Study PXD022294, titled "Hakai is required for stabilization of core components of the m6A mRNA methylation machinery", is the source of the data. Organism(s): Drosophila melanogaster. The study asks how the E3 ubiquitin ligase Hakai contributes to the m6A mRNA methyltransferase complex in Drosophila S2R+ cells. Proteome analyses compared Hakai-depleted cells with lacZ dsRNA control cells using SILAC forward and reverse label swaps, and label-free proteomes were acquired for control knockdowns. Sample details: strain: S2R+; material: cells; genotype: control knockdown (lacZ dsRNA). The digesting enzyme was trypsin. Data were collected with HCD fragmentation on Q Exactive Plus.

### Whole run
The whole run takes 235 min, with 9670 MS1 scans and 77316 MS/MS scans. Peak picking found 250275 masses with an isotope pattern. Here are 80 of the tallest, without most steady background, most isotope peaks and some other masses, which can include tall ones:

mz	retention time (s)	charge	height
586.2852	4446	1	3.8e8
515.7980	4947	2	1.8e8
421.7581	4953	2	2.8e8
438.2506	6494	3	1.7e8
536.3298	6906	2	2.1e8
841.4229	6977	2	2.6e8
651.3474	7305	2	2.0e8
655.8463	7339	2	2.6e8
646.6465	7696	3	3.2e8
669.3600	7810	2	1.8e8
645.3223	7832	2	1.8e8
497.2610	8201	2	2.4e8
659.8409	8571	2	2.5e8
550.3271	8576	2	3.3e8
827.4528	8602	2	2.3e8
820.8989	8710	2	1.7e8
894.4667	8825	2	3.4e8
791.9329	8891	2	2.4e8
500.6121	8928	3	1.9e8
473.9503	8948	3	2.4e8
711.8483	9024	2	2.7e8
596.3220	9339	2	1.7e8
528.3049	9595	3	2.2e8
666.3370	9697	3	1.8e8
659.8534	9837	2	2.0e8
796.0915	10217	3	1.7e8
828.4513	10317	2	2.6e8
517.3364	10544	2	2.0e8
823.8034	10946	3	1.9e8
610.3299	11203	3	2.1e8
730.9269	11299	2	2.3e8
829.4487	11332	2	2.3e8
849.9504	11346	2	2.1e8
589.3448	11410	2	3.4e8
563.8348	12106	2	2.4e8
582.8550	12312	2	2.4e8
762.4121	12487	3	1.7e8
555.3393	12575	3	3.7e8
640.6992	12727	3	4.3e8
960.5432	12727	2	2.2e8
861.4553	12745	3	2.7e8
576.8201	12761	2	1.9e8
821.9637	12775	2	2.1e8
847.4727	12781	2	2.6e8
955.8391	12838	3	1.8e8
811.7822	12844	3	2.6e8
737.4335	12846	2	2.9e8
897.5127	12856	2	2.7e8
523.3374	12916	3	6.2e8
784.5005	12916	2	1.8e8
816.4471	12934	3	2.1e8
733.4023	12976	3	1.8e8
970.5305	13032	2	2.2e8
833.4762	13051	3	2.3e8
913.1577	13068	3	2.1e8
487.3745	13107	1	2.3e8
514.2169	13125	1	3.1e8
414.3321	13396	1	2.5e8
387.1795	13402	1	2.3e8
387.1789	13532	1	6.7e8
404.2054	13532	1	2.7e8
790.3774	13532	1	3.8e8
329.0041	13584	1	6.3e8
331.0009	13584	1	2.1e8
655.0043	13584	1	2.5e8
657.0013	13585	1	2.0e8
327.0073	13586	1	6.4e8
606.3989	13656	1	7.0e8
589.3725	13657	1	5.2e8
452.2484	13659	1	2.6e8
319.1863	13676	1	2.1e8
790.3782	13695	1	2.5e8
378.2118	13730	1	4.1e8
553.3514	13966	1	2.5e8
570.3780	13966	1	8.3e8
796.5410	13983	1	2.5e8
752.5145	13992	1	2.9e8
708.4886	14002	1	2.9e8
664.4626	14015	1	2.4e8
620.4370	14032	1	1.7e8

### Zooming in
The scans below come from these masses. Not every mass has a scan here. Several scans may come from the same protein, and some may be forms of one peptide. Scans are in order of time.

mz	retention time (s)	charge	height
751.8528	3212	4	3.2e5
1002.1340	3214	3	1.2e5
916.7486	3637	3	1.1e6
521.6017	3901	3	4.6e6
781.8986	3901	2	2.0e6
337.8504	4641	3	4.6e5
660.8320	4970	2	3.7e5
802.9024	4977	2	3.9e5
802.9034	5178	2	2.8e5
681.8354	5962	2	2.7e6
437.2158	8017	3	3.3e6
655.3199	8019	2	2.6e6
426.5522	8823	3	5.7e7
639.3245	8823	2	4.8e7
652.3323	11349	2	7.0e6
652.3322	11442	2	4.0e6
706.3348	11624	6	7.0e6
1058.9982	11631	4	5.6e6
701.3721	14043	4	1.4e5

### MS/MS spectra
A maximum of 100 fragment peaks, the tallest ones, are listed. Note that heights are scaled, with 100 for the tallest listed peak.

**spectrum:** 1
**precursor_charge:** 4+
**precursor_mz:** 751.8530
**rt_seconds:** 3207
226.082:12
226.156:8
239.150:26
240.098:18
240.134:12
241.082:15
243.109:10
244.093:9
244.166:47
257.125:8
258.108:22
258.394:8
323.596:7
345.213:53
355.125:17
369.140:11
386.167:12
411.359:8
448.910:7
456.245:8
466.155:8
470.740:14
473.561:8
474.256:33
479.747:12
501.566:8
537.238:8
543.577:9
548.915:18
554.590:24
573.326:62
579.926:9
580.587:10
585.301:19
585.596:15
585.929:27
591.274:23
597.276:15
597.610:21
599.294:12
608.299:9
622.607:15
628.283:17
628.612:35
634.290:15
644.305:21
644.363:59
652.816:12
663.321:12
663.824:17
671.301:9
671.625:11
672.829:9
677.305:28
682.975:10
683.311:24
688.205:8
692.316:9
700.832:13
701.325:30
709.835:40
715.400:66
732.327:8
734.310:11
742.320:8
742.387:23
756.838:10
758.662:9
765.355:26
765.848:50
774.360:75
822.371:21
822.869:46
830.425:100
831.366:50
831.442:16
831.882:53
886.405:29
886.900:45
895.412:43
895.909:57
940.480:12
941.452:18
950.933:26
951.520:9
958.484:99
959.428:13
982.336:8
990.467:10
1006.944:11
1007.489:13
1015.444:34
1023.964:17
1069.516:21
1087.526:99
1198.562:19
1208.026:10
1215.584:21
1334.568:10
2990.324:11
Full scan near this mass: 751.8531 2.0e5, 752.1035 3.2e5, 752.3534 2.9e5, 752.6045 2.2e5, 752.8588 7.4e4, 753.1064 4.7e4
What each peak is:
m/z 244.166: y2 +PK
m/z 345.213: y3 +T
m/z 474.256: y4 +E
m/z 573.326: y5 +V
m/z 644.363: y6 +A
m/z 715.400: y7 +A
m/z 830.425: y8 +D
m/z 958.484: y9 +Q
m/z 479.747: y9(2+)
m/z 1087.526: y10 +E
m/z 1215.584: y11 +Q
m/z 608.299: y11(2+)
m/z 950.933: y17(2+)
m/z 585.301: b5
m/z 1007.489: b9
m/z 652.816: b12(2+) +PAE
m/z 709.835: b13(2+) +N
m/z 473.561: b13(3+)
m/z 774.360: b14(2+) +E
m/z 554.590: b15(3+) +N
m/z 895.412: b16(2+) +Q
m/z 597.276: b16(3+)
m/z 1023.964: b18(2+) +QE
m/z 682.975: b18(3+)
m/z 226.156: y2-H2O
m/z 456.245: y4-H2O
m/z 940.480: y9-H2O
m/z 941.452: y9-NH3
m/z 470.740: y9-H2O(2+)
m/z 1069.516: y10-H2O
m/z 1198.562: y11-NH3
m/z 599.294: y11-H2O(2+)
m/z 663.321: y12-H2O(2+)
m/z 239.150: b2-H2O
m/z 240.134: b2-NH3
m/z 990.467: b9-NH3
m/z 644.305: b12-NH3(2+)
m/z 700.832: b13-H2O(2+)
m/z 701.325: b13-NH3(2+)
m/z 765.355: b14-H2O(2+)
m/z 765.848: b14-NH3(2+)
m/z 822.371: b15-H2O(2+)
m/z 822.869: b15-NH3(2+)
m/z 886.405: b16-H2O(2+)
m/z 886.900: b16-NH3(2+)
m/z 1015.444: b18-NH3(2+)
m/z 1208.026: b22-NH3(2+)
m/z 226.082: int EN-H2O
m/z 240.098: int QE-H2O
m/z 243.109: int NQ
m/z 244.093: int EN
m/z 257.125: int QQ
m/z 258.108: int QE
m/z 386.167: int QQE
m/z 597.610: b16(3+)+i
m/z 663.824: y12-H2O(2+)+i
m/z 683.311: b18(3+)+i
m/z 895.909: b16(2+)+i
Candidates, best first:
1) QKAQEPTSHPAENENQQEQDAAVETPK (0.99)
From: Glucosidase II subunit alpha (GCS2alpha, Q7KMM4)

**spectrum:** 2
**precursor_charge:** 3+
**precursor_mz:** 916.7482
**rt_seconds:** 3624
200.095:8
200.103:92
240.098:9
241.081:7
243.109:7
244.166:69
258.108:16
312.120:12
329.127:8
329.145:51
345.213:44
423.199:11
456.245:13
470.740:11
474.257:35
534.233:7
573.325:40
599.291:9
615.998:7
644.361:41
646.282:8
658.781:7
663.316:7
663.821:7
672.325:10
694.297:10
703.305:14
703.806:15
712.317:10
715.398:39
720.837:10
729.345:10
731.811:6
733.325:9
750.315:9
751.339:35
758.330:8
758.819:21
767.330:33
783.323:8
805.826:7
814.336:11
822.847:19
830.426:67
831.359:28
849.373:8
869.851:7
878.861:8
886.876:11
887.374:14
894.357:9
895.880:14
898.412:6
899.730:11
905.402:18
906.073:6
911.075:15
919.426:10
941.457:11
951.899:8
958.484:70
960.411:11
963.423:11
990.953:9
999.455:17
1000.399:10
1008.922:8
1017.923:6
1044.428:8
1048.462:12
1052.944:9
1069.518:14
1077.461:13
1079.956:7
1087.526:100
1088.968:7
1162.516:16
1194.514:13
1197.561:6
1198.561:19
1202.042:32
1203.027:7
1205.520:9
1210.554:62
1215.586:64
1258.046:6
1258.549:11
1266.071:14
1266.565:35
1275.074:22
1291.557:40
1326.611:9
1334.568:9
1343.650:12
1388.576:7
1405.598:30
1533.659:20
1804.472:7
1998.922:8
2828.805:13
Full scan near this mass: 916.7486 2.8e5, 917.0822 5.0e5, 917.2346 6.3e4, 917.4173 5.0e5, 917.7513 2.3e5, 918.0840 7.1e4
Relative to scan 1, the neutral mass is about 256.16 Da lighter. Shared peaks include that scan's y4, y5, y6, y7, y8, y9, y10 and y11. Shifted by that mass, divided by the ion's charge: scan 1's b5 to 329.145 (b3 here), b9 to 751.339 (b7 here), b14(2+) to 646.282 (b12(2+) here), b16(2+) to 767.330 (b14(2+) here), b18(2+) to 895.880 (b16(2+) here).
What each peak is:
m/z 244.166: y2 +PK
m/z 345.213: y3 +T
m/z 474.257: y4 +E
m/z 573.325: y5 +V
m/z 644.361: y6 +A
m/z 715.398: y7 +A
m/z 830.426: y8 +D
m/z 958.484: y9 +Q
m/z 1087.526: y10 +E
m/z 1215.586: y11 +Q
m/z 1343.650: y12 +Q
m/z 672.325: y12(2+)
m/z 729.345: y13(2+) +N
m/z 999.455: y18(2+)
m/z 1210.554: y22(2+)
m/z 1275.074: y23(2+) +E
m/z 200.103: b2 +AQ
m/z 329.145: b3 +E
m/z 751.339: b7
m/z 919.426: b9 +PA
m/z 1048.462: b10 +E
m/z 1162.516: b11 +N
m/z 1291.557: b12 +E
m/z 646.282: b12(2+)
m/z 1405.598: b13 +N
m/z 703.305: b13(2+)
m/z 1533.659: b14 +Q
m/z 767.330: b14(2+)
m/z 831.359: b15(2+) +Q
m/z 895.880: b16(2+) +E
m/z 1052.944: b19(2+) +QDA
m/z 456.245: y4-H2O
m/z 941.457: y9-NH3
m/z 470.740: y9-H2O(2+)
m/z 1069.518: y10-H2O
m/z 1198.561: y11-NH3
m/z 599.291: y11-H2O(2+)
m/z 1326.611: y12-NH3
m/z 663.316: y12-H2O(2+)
m/z 720.837: y13-NH3(2+)
m/z 1202.042: y22-NH3(2+)
m/z 1266.071: y23-H2O(2+)
m/z 1266.565: y23-NH3(2+)
m/z 312.120: b3-NH3
m/z 733.325: b7-H2O
m/z 1388.576: b13-NH3
m/z 694.297: b13-H2O(2+)
m/z 758.330: b14-H2O(2+)
m/z 758.819: b14-NH3(2+)
m/z 822.847: b15-NH3(2+)
m/z 886.876: b16-H2O(2+)
m/z 887.374: b16-NH3(2+)
m/z 1044.428: b19-NH3(2+)
m/z 1079.956: b20-NH3(2+)
m/z 911.075: prec-NH3(3+)
m/z 240.098: int QE-H2O
m/z 243.109: int NQ
m/z 258.108: int QE
m/z 423.199: int PTSH
m/z 663.821: y12-H2O(2+)+i
m/z 703.806: b13(2+)+i
Candidates, best first:
1) AQEPTSHPAENENQQEQDAAVETPK (0.99)
From: Glucosidase II subunit alpha (GCS2alpha, Q7KMM4)

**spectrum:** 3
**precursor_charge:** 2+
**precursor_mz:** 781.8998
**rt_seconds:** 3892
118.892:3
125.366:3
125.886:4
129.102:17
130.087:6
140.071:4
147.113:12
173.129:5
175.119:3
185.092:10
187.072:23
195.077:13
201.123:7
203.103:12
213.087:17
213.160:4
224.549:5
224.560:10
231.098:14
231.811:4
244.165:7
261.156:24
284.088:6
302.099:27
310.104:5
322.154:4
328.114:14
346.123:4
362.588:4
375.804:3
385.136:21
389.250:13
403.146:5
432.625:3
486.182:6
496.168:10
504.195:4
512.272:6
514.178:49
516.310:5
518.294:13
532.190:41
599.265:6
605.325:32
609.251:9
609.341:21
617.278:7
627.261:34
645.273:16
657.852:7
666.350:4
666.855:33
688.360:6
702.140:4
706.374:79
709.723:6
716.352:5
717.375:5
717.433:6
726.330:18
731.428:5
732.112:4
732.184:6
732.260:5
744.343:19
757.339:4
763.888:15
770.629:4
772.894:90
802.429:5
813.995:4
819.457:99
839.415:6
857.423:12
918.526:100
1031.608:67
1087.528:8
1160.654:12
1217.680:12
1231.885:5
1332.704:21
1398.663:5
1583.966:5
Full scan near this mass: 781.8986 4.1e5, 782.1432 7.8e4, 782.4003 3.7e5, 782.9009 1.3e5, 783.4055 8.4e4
What each peak is:
m/z 147.113: y1 +K
m/z 261.156: y2 +N
m/z 389.250: y3 +K
m/z 518.294: y4 +E
m/z 605.325: y5 +S
m/z 706.374: y6 +T
m/z 819.457: y7 +I
m/z 918.526: y8 +V
m/z 1031.608: y9 +I
m/z 516.310: y9(2+)
m/z 1160.654: y10 +E
m/z 1217.680: y11 +G
m/z 609.341: y11(2+)
m/z 1332.704: y12 +D
m/z 666.855: y12(2+)
m/z 717.375: y13(2+) +T
m/z 231.098: b2 +ET
m/z 346.123: b3 +D
m/z 403.146: b4 +G
m/z 532.190: b5 +E
m/z 645.273: b6 +I
m/z 744.343: b7 +V
m/z 857.423: b8 +I
m/z 129.102: y1-H2O
m/z 130.087: y1-NH3
m/z 688.360: y6-H2O
m/z 802.429: y7-NH3
m/z 657.852: y12-H2O(2+)
m/z 213.087: b2-H2O
m/z 328.114: b3-H2O
m/z 385.136: b4-H2O
m/z 514.178: b5-H2O
m/z 627.261: b6-H2O
m/z 726.330: b7-H2O
m/z 839.415: b8-H2O
m/z 1398.663: b13-H2O
m/z 203.103: a2
m/z 504.195: a5
m/z 617.278: a6
m/z 772.894: prec-H2O(2+)
m/z 187.072: int GE
m/z 213.160: int IV
m/z 284.088: int DGE-H2O
m/z 302.099: int DGE
Candidates, best first:
1) ETDGEIVITSEKNK (0.99)
From: Glucosidase II subunit alpha (GCS2alpha, Q7KMM4)

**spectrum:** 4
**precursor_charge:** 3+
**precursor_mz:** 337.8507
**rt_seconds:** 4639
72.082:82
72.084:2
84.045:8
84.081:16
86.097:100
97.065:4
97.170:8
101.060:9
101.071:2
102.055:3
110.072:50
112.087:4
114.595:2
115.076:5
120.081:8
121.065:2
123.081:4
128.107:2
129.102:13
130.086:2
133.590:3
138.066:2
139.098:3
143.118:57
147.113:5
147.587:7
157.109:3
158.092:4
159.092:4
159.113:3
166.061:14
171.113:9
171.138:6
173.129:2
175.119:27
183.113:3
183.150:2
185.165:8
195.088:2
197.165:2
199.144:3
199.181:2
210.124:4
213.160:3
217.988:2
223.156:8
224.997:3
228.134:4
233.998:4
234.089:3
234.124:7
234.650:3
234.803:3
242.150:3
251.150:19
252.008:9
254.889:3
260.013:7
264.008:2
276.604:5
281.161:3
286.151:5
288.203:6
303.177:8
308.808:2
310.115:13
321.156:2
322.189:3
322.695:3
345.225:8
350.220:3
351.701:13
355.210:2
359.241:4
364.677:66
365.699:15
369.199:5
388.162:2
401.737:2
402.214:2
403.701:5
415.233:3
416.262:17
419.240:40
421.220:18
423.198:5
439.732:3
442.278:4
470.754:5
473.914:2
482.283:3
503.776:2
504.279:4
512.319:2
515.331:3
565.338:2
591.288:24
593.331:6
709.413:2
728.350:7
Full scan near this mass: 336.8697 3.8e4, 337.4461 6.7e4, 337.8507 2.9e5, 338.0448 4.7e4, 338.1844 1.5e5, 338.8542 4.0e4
What each peak is:
m/z 175.119: y1 +R
m/z 322.189: y2 +F
m/z 419.240: y3 +P
m/z 210.124: y3(2+)
m/z 591.288: y5 +GD
m/z 728.350: y6 +H
m/z 364.677: y6(2+)
m/z 421.220: y7(2+) +I
m/z 470.754: y8(2+) +V
m/z 171.113: b2 +AV
m/z 157.109: y1-H2O
m/z 158.092: y1-NH3
m/z 402.214: y3-NH3
m/z 143.118: a2
m/z 185.165: int VI-CO
m/z 195.088: int HG
m/z 213.160: int VI
m/z 223.156: int IH-CO
m/z 251.150: int IH
m/z 310.115: int HGD
m/z 350.220: int VIH
m/z 423.198: int IHGD
m/z 72.082: imm(V)
m/z 86.097: imm(L/I)
m/z 110.072: imm(H)
m/z 112.087: imm(R-NH3)
m/z 120.081: imm(F)
Candidates, best first:
1) AVIHGDPFR (0.99)
From: Glucosidase II subunit alpha (GCS2alpha, Q7KMM4)

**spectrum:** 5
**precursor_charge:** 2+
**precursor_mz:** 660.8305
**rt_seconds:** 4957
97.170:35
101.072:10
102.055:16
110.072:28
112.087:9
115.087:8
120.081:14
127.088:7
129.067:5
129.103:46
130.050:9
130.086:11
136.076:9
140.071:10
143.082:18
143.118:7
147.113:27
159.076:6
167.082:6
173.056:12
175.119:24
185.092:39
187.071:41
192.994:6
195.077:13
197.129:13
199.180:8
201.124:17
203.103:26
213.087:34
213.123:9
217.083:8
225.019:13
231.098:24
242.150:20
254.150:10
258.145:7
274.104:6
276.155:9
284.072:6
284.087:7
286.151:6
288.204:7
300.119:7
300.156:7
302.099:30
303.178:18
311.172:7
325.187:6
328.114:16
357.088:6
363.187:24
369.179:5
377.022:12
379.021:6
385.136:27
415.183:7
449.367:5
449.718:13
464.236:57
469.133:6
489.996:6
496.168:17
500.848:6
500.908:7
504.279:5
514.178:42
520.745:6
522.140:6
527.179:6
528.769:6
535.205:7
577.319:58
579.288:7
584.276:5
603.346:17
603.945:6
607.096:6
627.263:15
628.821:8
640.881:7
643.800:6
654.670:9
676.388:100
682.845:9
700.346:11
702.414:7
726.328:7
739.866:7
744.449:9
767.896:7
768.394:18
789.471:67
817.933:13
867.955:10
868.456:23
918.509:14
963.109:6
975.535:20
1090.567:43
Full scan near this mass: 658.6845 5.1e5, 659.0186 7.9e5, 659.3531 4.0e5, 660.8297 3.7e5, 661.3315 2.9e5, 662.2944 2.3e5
Relative to scan 3, this peptide measures about 242.14 Da lighter. The peaks in common include scan 3's b2 and y1. Moved by the same mass: scan 3's y4 to 276.155 (y2 here), y5 to 363.187 (y3 here), y6 to 464.236 (y4 here), y7 to 577.319 (y5 here), y8 to 676.388 (y6 here).
What each peak is:
m/z 147.113: y1 +K
m/z 276.155: y2 +E
m/z 363.187: y3 +S
m/z 464.236: y4 +T
m/z 577.319: y5 +I
m/z 676.388: y6 +V
m/z 789.471: y7 +I
m/z 918.509: y8 +E
m/z 975.535: y9 +G
m/z 1090.567: y10 +D
m/z 231.098: b2 +ET
m/z 129.103: y1-H2O
m/z 130.086: y1-NH3
m/z 258.145: y2-H2O
m/z 213.087: b2-H2O
m/z 328.114: b3-H2O
m/z 385.136: b4-H2O
m/z 514.178: b5-H2O
m/z 627.263: b6-H2O
m/z 726.328: b7-H2O
m/z 102.055: a1
m/z 203.103: a2
m/z 159.076: int GE-CO
m/z 173.056: int DG
m/z 187.071: int GE
m/z 217.083: int TD
m/z 274.104: int TDG
m/z 284.087: int DGE-H2O
m/z 300.156: int GEI
m/z 302.099: int DGE
m/z 415.183: int DGEI
Candidates, best first:
1) ETDGEIVITSEK (0.99)
From: Glucosidase II subunit alpha (GCS2alpha, Q7KMM4)

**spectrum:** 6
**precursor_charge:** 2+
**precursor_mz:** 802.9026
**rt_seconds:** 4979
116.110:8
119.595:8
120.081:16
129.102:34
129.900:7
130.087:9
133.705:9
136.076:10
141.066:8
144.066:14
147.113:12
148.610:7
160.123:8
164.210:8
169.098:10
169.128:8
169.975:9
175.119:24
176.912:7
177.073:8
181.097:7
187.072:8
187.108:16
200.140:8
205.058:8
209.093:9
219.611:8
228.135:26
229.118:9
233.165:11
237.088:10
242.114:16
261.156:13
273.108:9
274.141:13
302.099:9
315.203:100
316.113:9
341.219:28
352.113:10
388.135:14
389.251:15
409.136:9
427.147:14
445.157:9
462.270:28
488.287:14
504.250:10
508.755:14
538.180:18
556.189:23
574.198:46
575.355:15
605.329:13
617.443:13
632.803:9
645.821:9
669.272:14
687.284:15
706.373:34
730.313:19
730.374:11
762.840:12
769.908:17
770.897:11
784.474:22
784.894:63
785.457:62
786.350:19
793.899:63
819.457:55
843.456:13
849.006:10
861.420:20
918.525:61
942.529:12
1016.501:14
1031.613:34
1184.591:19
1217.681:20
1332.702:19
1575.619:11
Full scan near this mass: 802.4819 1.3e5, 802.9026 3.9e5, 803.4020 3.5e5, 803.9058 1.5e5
Against scan 3, the neutral mass is about 42.01 Da heavier. Shared peaks include that scan's y3, y5, y6, y7, y8, y9, y11 and y12. Shifted by that mass: that scan's b2 to 273.108, b3 to 388.135, b4 to 445.157, b5 to 574.198, b6 to 687.284.
What each peak is:
m/z 147.113: y1 +K
m/z 261.156: y2 +N
m/z 389.251: y3 +K
m/z 605.329: y5 +SE
m/z 706.373: y6 +T
m/z 819.457: y7 +I
m/z 918.525: y8 +V
m/z 1031.613: y9 +I
m/z 1217.681: y11 +GE
m/z 1332.702: y12 +D
m/z 273.108: b2 +(ac)-ET
m/z 388.135: b3 +D
m/z 445.157: b4 +G
m/z 574.198: b5 +E
m/z 687.284: b6 +I
m/z 786.350: b7 +V
m/z 129.102: y1-H2O
m/z 130.087: y1-NH3
m/z 427.147: b4-H2O
m/z 556.189: b5-H2O
m/z 669.272: b6-H2O
m/z 144.066: a1
m/z 793.899: prec-H2O(2+)
m/z 302.099: int DGE
Candidates, best first:
1) (ac)-ETDGEIVITSEKNK (0.80)
From: Glucosidase II subunit alpha (GCS2alpha, Q7KMM4), if the peptide is right

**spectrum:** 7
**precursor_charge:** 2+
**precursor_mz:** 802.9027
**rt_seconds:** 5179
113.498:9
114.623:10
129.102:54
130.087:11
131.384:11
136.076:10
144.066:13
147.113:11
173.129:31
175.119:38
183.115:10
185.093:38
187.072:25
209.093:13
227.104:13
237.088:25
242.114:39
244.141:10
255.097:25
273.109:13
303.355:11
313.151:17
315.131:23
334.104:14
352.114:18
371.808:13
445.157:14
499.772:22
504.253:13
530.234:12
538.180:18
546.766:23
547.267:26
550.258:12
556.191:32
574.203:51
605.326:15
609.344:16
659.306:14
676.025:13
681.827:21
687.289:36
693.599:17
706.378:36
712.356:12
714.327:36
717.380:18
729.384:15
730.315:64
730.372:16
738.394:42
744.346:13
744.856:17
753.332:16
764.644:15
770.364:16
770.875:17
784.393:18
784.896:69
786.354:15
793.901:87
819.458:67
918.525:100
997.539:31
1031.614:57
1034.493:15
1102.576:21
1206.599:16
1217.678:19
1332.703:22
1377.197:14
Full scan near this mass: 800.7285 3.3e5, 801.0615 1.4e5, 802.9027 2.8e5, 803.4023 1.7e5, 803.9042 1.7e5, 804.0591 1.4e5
Against scan 3, the neutral mass is about 42.01 Da heavier. Recurring here: scan 3's y6, y7, y8, y9, y11, y11(2+), y12 and y13(2+). Moved by the same mass: scan 3's b2 to 273.109, b4 to 445.157, b5 to 574.203, b6 to 687.289, b7 to 786.354.
What each peak is:
m/z 147.113: y1 +K
m/z 605.326: y5
m/z 706.378: y6 +T
m/z 819.458: y7 +I
m/z 918.525: y8 +V
m/z 1031.614: y9 +I
m/z 1217.678: y11 +GE
m/z 609.344: y11(2+)
m/z 1332.703: y12 +D
m/z 717.380: y13(2+) +T
m/z 273.109: b2 +(ac)-ET
m/z 445.157: b4 +DG
m/z 574.203: b5 +E
m/z 687.289: b6 +I
m/z 786.354: b7 +V
m/z 129.102: y1-H2O
m/z 130.087: y1-NH3
m/z 255.097: b2-H2O
m/z 556.191: b5-H2O
m/z 144.066: a1
m/z 793.901: prec-H2O(2+)
Candidates, best first:
1) (ac)-ETDGEIVITSEKNK (0.85)
From: Glucosidase II subunit alpha (GCS2alpha, Q7KMM4)

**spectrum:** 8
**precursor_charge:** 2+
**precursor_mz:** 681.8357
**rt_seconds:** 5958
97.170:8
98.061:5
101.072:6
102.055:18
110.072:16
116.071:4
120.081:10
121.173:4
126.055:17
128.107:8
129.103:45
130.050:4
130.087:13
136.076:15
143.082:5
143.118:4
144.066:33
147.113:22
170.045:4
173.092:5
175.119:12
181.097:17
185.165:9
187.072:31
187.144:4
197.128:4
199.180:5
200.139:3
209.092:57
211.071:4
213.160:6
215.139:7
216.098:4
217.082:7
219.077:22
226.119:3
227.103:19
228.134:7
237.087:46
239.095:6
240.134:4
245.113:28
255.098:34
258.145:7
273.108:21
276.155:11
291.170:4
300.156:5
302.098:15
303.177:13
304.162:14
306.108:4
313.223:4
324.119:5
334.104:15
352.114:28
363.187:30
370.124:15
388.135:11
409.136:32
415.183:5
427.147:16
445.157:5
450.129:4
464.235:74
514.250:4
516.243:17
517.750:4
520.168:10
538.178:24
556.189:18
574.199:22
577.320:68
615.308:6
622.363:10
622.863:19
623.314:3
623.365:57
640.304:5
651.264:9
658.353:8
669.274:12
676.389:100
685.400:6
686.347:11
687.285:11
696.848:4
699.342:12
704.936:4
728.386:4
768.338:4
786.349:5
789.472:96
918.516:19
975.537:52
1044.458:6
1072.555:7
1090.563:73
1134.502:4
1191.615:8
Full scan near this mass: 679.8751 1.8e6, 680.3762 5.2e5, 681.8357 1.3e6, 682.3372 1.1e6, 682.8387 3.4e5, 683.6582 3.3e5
Against scan 5, this peptide measures about 42.01 Da heavier. The peaks in common include that scan's y3, y4, y5, y6, y7, y8, y9 and y10. Moved by the same mass: scan 5's b2 to 273.108.
What each peak is:
m/z 147.113: y1 +K
m/z 276.155: y2 +E
m/z 363.187: y3 +S
m/z 464.235: y4 +T
m/z 577.320: y5 +I
m/z 676.389: y6 +V
m/z 789.472: y7 +I
m/z 918.516: y8 +E
m/z 975.537: y9 +G
m/z 1090.563: y10 +D
m/z 1191.615: y11 +T
m/z 273.108: b2 +(ac)-ET
m/z 388.135: b3 +D
m/z 445.157: b4 +G
m/z 574.199: b5 +E
m/z 687.285: b6 +I
m/z 786.349: b7 +V
m/z 129.103: y1-H2O
m/z 130.087: y1-NH3
m/z 258.145: y2-H2O
m/z 1072.555: y10-H2O
m/z 255.098: b2-H2O
m/z 370.124: b3-H2O
m/z 427.147: b4-H2O
m/z 556.189: b5-H2O
m/z 669.274: b6-H2O
m/z 768.338: b7-H2O
m/z 144.066: a1
m/z 245.113: a2
m/z 185.165: int IV-CO
m/z 187.072: int GE
m/z 187.144: int IT-CO
m/z 197.128: int IT-H2O
m/z 213.160: int IV
m/z 215.139: int IT
m/z 217.082: int TD
m/z 300.156: int GEI
m/z 302.098: int DGE
m/z 415.183: int DGEI
m/z 102.055: imm(E)
Candidates, best first:
1) (ac)-ETDGEIVITSEK (0.75)
From: Glucosidase II subunit alpha (GCS2alpha, Q7KMM4), if the peptide is right

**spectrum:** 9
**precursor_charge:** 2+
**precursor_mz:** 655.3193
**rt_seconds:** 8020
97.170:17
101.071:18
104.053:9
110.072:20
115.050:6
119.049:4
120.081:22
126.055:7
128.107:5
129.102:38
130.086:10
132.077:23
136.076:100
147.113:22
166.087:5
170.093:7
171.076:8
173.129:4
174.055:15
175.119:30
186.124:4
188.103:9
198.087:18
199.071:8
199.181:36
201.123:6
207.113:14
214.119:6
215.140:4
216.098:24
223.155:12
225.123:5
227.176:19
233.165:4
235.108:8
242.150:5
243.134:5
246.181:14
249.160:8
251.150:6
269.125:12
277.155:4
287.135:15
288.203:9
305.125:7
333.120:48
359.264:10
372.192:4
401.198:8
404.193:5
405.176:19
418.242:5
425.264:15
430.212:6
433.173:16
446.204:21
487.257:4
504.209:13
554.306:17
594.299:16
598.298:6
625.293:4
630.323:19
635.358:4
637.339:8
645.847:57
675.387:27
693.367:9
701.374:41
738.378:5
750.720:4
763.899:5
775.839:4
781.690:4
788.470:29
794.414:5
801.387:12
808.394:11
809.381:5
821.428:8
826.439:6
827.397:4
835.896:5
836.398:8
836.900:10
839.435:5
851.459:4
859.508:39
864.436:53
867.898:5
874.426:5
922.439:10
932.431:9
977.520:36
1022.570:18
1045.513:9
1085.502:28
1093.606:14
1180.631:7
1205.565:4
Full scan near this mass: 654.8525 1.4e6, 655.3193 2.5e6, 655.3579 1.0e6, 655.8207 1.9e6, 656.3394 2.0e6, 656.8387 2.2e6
What each peak is:
m/z 175.119: y1 +R
m/z 288.203: y2 +L
m/z 425.264: y3 +H
m/z 554.306: y4 +E
m/z 701.374: y5 +F
m/z 864.436: y6 +Y
m/z 977.520: y7 +L
m/z 598.298: y8(2+) +W(diox)
m/z 333.120: b2 +NW(diox)
m/z 446.204: b3 +L
m/z 305.125: a2
m/z 110.072: imm(H)
m/z 120.081: imm(F)
m/z 136.076: imm(Y)
Candidates, best first:
1) NW(diox)LYFEHLR (0.90)
From: Glucosidase II subunit alpha (GCS2alpha, Q7KMM4)

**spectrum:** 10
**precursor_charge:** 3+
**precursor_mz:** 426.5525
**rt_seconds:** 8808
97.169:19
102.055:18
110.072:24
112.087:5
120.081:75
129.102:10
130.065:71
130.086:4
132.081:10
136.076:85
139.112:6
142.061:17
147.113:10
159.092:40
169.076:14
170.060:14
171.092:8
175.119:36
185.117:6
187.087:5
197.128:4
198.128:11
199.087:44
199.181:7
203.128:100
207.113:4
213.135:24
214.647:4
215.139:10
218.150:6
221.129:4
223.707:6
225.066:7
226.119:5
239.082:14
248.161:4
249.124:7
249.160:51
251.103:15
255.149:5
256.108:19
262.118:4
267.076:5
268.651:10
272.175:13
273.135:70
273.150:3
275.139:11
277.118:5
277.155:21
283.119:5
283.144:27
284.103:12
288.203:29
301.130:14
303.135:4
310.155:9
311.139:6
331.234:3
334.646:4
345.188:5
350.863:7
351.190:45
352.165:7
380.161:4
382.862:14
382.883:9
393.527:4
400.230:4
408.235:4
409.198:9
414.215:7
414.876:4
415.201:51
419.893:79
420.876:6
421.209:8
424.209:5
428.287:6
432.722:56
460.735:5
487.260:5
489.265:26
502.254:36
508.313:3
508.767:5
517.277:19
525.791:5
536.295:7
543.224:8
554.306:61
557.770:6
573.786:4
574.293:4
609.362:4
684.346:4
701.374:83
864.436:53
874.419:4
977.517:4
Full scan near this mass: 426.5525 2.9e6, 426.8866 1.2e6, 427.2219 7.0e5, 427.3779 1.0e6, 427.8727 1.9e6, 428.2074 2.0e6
Relative to scan 9, this peptide measures about 31.99 Da lighter. Recurring here: that scan's y1, y2, y4, y5, y6 and y7. Moved by the same mass: scan 9's b2 to 301.130, b3 to 414.215.
What each peak is:
m/z 175.119: y1 +R
m/z 288.203: y2 +L
m/z 213.135: y3(2+) +H
m/z 554.306: y4 +E
m/z 701.374: y5 +F
m/z 351.190: y5(2+)
m/z 864.436: y6 +Y
m/z 432.722: y6(2+)
m/z 977.517: y7 +L
m/z 489.265: y7(2+)
m/z 301.130: b2 +NW
m/z 414.215: b3 +L
m/z 408.235: y3-NH3
m/z 536.295: y4-H2O
m/z 268.651: y4-H2O(2+)
m/z 684.346: y5-NH3
m/z 424.209: y6-NH3(2+)
m/z 573.786: y8-NH3(2+)
m/z 283.119: b2-H2O
m/z 284.103: b2-NH3
m/z 273.135: a2
m/z 420.876: prec-NH3(3+)
m/z 249.124: int FE-CO
m/z 249.160: int LY-CO
m/z 277.118: int FE
m/z 277.155: int LY
m/z 283.144: int YF-CO
m/z 311.139: int YF
m/z 102.055: imm(E)
m/z 110.072: imm(H)
m/z 112.087: imm(R-NH3)
m/z 120.081: imm(F)
m/z 136.076: imm(Y)
m/z 159.092: imm(W)
m/z 421.209: prec-NH3(3+)+i
m/z 574.293: y8-NH3(2+)+i
Candidates, best first:
1) NWLYFEHLR (0.99)
From: Glucosidase II subunit alpha (GCS2alpha, Q7KMM4)

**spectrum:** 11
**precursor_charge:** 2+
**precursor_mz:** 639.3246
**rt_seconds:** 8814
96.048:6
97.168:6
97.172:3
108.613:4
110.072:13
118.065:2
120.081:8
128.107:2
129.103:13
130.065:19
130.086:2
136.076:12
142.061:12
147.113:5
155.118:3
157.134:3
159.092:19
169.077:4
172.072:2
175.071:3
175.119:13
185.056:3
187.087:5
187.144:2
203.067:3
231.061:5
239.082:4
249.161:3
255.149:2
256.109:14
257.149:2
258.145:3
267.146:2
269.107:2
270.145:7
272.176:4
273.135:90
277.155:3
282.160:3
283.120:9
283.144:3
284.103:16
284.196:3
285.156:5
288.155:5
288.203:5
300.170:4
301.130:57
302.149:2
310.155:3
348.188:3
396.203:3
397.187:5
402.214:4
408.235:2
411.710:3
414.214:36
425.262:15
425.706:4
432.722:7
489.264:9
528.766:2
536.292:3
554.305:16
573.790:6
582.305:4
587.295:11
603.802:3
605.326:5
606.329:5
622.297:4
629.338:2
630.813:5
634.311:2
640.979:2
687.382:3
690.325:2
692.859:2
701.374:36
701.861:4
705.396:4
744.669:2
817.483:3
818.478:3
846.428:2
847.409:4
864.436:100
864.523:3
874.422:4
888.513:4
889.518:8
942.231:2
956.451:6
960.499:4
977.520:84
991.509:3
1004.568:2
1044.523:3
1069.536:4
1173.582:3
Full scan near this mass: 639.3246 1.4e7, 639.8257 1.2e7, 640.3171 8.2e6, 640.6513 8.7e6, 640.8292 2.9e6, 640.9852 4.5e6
Same neutral mass as scan 10, in a different charge state and at about the same time. Recurring here: scan 10's y1, y2, y4, y5, y6, y6(2+), y7 and y7(2+).
What each peak is:
m/z 175.119: y1 +R
m/z 288.203: y2 +L
m/z 425.262: y3 +H
m/z 554.305: y4 +E
m/z 701.374: y5 +F
m/z 864.436: y6 +Y
m/z 432.722: y6(2+)
m/z 977.520: y7 +L
m/z 489.264: y7(2+)
m/z 582.305: y8(2+) +W
m/z 301.130: b2 +NW
m/z 414.214: b3 +L
m/z 408.235: y3-NH3
m/z 536.292: y4-H2O
m/z 846.428: y6-H2O
m/z 847.409: y6-NH3
m/z 960.499: y7-NH3
m/z 573.790: y8-NH3(2+)
m/z 283.120: b2-H2O
m/z 284.103: b2-NH3
m/z 396.203: b3-H2O
m/z 397.187: b3-NH3
m/z 273.135: a2
m/z 630.813: prec-NH3(2+)
m/z 249.161: int LY-CO
m/z 272.176: int WL-CO
m/z 277.155: int LY
m/z 300.170: int WL
m/z 110.072: imm(H)
m/z 120.081: imm(F)
m/z 136.076: imm(Y)
m/z 159.092: imm(W)
Candidates, best first:
1) NWLYFEHLR (0.99)
From: Glucosidase II subunit alpha (GCS2alpha, Q7KMM4)

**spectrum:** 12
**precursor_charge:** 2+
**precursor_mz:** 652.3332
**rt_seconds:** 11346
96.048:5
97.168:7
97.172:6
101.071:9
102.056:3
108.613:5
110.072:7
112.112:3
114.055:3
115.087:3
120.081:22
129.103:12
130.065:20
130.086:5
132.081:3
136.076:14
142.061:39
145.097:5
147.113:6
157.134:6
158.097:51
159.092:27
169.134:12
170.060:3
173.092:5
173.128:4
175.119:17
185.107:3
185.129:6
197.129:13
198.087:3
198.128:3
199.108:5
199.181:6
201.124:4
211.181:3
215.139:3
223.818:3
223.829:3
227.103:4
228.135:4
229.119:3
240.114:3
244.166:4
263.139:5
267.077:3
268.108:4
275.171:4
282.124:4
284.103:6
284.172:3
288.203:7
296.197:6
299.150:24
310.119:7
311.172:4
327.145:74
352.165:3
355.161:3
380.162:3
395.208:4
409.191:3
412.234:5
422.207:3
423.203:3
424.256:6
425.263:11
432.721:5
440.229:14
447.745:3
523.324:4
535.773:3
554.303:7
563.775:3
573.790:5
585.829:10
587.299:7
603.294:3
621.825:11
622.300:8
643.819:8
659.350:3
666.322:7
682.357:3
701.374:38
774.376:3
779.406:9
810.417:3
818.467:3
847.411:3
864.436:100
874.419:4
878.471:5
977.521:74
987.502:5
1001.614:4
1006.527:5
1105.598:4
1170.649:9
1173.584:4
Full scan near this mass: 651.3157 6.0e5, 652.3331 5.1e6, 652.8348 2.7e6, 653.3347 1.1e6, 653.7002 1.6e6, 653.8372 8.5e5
Compared with scan 10, the neutral mass is about 26.02 Da heavier. Recurring here: that scan's y1, y2, y4, y5, y6, y6(2+) and y7. Moved by the same mass: scan 10's b2 to 327.145, b3 to 440.229.
What each peak is:
m/z 175.119: y1 +R
m/z 288.203: y2 +L
m/z 425.263: y3 +H
m/z 554.303: y4 +E
m/z 701.374: y5 +F
m/z 864.436: y6 +Y
m/z 432.721: y6(2+)
m/z 977.521: y7 +L
m/z 327.145: b2 +(+26)-NW
m/z 440.229: b3 +L
m/z 603.294: b4 +Y
m/z 847.411: y6-NH3
m/z 573.790: y8-NH3(2+)
m/z 310.119: b2-NH3
m/z 423.203: b3-NH3
m/z 299.150: a2
m/z 412.234: a3
m/z 643.819: prec-NH3(2+)
m/z 102.056: imm(E)
m/z 110.072: imm(H)
m/z 120.081: imm(F)
m/z 136.076: imm(Y)
m/z 159.092: imm(W)
Candidates, best first:
1) (+26)-NWLYFEHLR (0.65)
From: Glucosidase II subunit alpha (GCS2alpha, Q7KMM4), if the peptide is right

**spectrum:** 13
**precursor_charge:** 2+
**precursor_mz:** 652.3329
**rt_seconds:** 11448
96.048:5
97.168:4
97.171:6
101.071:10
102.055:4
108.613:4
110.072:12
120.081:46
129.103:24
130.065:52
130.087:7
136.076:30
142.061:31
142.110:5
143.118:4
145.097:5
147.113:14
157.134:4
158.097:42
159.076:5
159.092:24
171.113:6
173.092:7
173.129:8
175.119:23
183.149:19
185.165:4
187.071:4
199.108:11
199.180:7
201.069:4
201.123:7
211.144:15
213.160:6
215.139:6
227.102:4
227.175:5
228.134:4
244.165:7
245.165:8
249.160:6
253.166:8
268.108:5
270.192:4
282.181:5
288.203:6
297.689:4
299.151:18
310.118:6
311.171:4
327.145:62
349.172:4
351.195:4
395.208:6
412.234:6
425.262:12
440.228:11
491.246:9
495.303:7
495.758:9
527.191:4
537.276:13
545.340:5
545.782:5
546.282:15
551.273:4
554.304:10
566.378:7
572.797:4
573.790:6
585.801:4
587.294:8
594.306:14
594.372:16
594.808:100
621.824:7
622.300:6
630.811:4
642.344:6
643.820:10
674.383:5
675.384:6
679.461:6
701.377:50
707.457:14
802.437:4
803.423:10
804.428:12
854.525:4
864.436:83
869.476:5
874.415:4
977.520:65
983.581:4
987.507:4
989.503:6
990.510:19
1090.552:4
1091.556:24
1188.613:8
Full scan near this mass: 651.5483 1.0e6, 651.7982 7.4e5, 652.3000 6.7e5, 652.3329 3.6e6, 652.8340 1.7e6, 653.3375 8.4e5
Relative to scan 10, the neutral mass is about 26.02 Da heavier. Recurring here: scan 10's y1, y2, y4, y5, y6 and y7. Moved by the same mass: scan 10's b2 to 327.145, b3 to 440.228.
What each peak is:
m/z 175.119: y1 +R
m/z 288.203: y2 +L
m/z 425.262: y3 +H
m/z 554.304: y4 +E
m/z 701.377: y5 +F
m/z 864.436: y6 +Y
m/z 977.520: y7 +L
m/z 327.145: b2 +(+26)-NW
m/z 440.228: b3 +L
m/z 270.192: y2-H2O
m/z 537.276: y4-NH3
m/z 573.790: y8-NH3(2+)
m/z 310.118: b2-NH3
m/z 299.151: a2
m/z 412.234: a3
m/z 643.820: prec-NH3(2+)
m/z 102.055: imm(E)
m/z 110.072: imm(H)
m/z 120.081: imm(F)
m/z 136.076: imm(Y)
m/z 159.092: imm(W)
Candidates, best first:
1) (+26)-NWLYFEHLR (0.75)
From: Glucosidase II subunit alpha (GCS2alpha, Q7KMM4), if the peptide is right

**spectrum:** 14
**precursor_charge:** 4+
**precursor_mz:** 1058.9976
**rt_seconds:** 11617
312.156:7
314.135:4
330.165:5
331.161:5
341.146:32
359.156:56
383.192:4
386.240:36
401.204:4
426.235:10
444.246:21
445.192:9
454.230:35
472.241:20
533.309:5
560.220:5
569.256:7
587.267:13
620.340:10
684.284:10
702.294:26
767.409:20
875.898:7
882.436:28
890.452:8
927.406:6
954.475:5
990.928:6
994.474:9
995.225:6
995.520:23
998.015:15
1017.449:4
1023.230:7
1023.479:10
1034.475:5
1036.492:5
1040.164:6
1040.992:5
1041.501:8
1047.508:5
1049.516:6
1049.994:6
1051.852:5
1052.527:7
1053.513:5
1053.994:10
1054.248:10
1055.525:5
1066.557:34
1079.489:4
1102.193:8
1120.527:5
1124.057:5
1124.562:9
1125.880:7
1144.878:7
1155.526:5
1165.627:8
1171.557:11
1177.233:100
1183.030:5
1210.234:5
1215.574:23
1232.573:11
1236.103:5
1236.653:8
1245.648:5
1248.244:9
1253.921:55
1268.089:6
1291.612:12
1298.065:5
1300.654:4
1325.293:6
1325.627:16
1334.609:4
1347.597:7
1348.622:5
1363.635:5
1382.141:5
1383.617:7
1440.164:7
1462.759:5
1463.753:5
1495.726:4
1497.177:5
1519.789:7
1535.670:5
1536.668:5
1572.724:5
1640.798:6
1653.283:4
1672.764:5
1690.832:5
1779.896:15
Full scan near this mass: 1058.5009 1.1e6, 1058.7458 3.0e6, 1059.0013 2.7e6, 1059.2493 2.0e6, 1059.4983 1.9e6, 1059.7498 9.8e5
What each peak is:
m/z 386.240: y4
m/z 533.309: y5 +F
m/z 620.340: y6 +S
m/z 767.409: y7 +F
m/z 882.436: y8 +D
m/z 995.520: y9 +L
m/z 1066.557: y10 +A
m/z 1165.627: y11 +V
m/z 1236.653: y12 +A
m/z 1462.759: y14 +PE
m/z 1519.789: y15 +G
m/z 1779.896: y17 +PY
m/z 890.452: y17(2+)
m/z 998.015: y19(2+) +SK
m/z 1055.525: y20(2+) +D
m/z 1124.057: y21(2+) +H
m/z 1236.103: y23(2+) +SH
m/z 954.475: y26(3+) +N(deam)FK
m/z 1495.726: y27(2+) +E
m/z 1653.283: y29(2+) +WE
m/z 1325.627: y36(3+)
m/z 994.474: y36(4+)
m/z 1023.230: y37(4+) +D
m/z 1040.992: y38(4+) +A
m/z 359.156: b4
m/z 472.241: b5 +I
m/z 587.267: b6 +D
m/z 702.294: b7 +D
m/z 927.406: b10 +PGA
m/z 341.146: b4-H2O
m/z 454.230: b5-H2O
m/z 569.256: b6-H2O
m/z 684.284: b7-H2O
m/z 331.161: a4
m/z 444.246: a5
m/z 1054.248: prec-H2O(4+)
m/z 312.156: int DTI-H2O
m/z 330.165: int DTI
m/z 401.204: int ADTI
m/z 445.192: int DTID
m/z 1023.479: y37(4+)+i
m/z 1124.562: y21(2+)+i
m/z 1463.753: y14+i
Candidates, best first:
1) AADTIDDPGAWEEN(deam)FKSHHDSKPYGPEAVALDFSFPAAK isolated at M+1 (0.45)
2) AADTIDDPGAWEENFKSHHDSKPYGPEAVALDFSFPAAK isolated at M+2 (0.45)
From: Glucosidase II subunit alpha (GCS2alpha, Q7KMM4)

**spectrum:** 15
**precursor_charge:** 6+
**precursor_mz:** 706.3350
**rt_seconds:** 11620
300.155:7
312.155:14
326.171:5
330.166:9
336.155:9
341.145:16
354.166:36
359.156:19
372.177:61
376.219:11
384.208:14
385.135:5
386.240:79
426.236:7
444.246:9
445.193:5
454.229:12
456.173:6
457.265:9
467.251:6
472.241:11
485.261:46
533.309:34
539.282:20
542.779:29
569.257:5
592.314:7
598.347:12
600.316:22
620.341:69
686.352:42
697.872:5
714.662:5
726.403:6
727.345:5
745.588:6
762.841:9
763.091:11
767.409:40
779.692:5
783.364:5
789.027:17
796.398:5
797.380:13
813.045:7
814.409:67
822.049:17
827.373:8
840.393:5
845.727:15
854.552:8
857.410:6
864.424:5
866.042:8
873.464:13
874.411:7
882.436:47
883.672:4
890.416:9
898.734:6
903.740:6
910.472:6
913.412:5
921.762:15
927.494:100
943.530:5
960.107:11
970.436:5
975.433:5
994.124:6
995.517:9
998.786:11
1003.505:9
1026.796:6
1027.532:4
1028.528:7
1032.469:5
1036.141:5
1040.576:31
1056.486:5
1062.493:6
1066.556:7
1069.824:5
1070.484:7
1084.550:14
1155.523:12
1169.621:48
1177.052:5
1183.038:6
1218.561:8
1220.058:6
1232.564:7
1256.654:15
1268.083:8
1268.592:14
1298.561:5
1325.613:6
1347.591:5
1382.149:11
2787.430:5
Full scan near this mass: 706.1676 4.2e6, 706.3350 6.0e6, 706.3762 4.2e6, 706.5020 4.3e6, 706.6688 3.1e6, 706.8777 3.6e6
What each peak is:
m/z 386.240: y4
m/z 533.309: y5 +F
m/z 620.341: y6 +S
m/z 767.409: y7 +F
m/z 384.208: y7(2+)
m/z 882.436: y8 +D
m/z 995.517: y9 +L
m/z 1066.556: y10 +A
m/z 359.156: b4
m/z 472.241: b5 +I
m/z 1155.523: b32(3+)
m/z 864.424: y8-H2O
m/z 341.145: b4-H2O
m/z 454.229: b5-H2O
m/z 569.257: b6-H2O
m/z 1347.591: b24-H2O(2+)
m/z 444.246: a5
m/z 300.155: int EAV
m/z 312.155: int DTI-H2O
m/z 330.166: int DTI
m/z 385.135: int DDPG
m/z 445.193: int DTID
Candidates, best first:
1) AADTIDDPGAWEENFKSHHDSKPYGPEAVALDFSFPAAK isolated at M+2 (0.55)
From: Glucosidase II subunit alpha (GCS2alpha, Q7KMM4), if the peptide is right

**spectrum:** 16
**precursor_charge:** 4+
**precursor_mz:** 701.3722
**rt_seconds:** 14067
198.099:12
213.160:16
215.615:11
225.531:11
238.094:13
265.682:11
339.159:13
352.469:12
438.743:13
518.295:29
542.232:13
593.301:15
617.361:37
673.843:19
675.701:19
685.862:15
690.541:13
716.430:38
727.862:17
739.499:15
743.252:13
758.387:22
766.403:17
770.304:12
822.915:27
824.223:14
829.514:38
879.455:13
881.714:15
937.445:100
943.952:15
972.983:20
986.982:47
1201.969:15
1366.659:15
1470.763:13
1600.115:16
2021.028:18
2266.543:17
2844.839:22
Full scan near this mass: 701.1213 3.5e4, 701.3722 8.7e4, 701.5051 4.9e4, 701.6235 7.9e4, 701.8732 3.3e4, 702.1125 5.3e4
What each peak is:
m/z 518.295: y5
m/z 617.361: y6 +V
m/z 716.430: y7 +V
m/z 829.514: y8 +L
m/z 593.301: b6
m/z 758.387: b13(2+)
m/z 822.915: b14(2+) +E
m/z 937.445: b16(2+) +ND
m/z 986.982: b17(2+) +V
m/z 213.160: int VI
Candidates, best first:
1) AVIHGDPFRIDFFENDVLVVSVNAK isolated at M+1 (0.90)
From: Glucosidase II subunit alpha (GCS2alpha, Q7KMM4)

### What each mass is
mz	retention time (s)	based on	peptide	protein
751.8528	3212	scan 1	QKAQEPTSHPAENENQQEQDAAVETPK	GCS2alpha
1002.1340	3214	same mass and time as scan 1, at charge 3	QKAQEPTSHPAENENQQEQDAAVETPK	GCS2alpha
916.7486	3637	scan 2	AQEPTSHPAENENQQEQDAAVETPK	GCS2alpha
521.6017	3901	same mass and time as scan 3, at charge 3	ETDGEIVITSEKNK	GCS2alpha
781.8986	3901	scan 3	ETDGEIVITSEKNK	GCS2alpha
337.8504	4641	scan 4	AVIHGDPFR	GCS2alpha
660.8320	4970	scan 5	ETDGEIVITSEK	GCS2alpha
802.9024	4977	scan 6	(ac)-ETDGEIVITSEKNK (uncertain)	GCS2alpha, if the peptide is right
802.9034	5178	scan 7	(ac)-ETDGEIVITSEKNK	GCS2alpha
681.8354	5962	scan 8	(ac)-ETDGEIVITSEK (uncertain)	GCS2alpha, if the peptide is right
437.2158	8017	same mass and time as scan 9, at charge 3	NW(diox)LYFEHLR	GCS2alpha
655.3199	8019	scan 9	NW(diox)LYFEHLR	GCS2alpha
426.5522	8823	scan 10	NWLYFEHLR	GCS2alpha
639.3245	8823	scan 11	NWLYFEHLR	GCS2alpha
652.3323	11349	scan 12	(+26)-NWLYFEHLR (uncertain)	GCS2alpha, if the peptide is right
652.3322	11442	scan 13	(+26)-NWLYFEHLR (uncertain)	GCS2alpha, if the peptide is right
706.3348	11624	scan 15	AADTIDDPGAWEENFKSHHDSKPYGPEAVALDFSFPAAK isolated at M+2 (uncertain)	GCS2alpha, if the peptide is right
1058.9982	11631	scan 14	AADTIDDPGAWEEN(deam)FKSHHDSKPYGPEAVALDFSFPAAK isolated at M+1 (uncertain)	GCS2alpha
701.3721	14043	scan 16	AVIHGDPFRIDFFENDVLVVSVNAK isolated at M+1	GCS2alpha

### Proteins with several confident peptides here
- Scans 1, 2, 3, 4, 5, 7, 9, 10, 11, 14 and 16: 8 peptides of Glucosidase II subunit alpha (GCS2alpha, Q7KMM4). These scans cover residues 121-234 of its 924 residues. Scans 6, 8, 12, 13 and 15 may belong here too.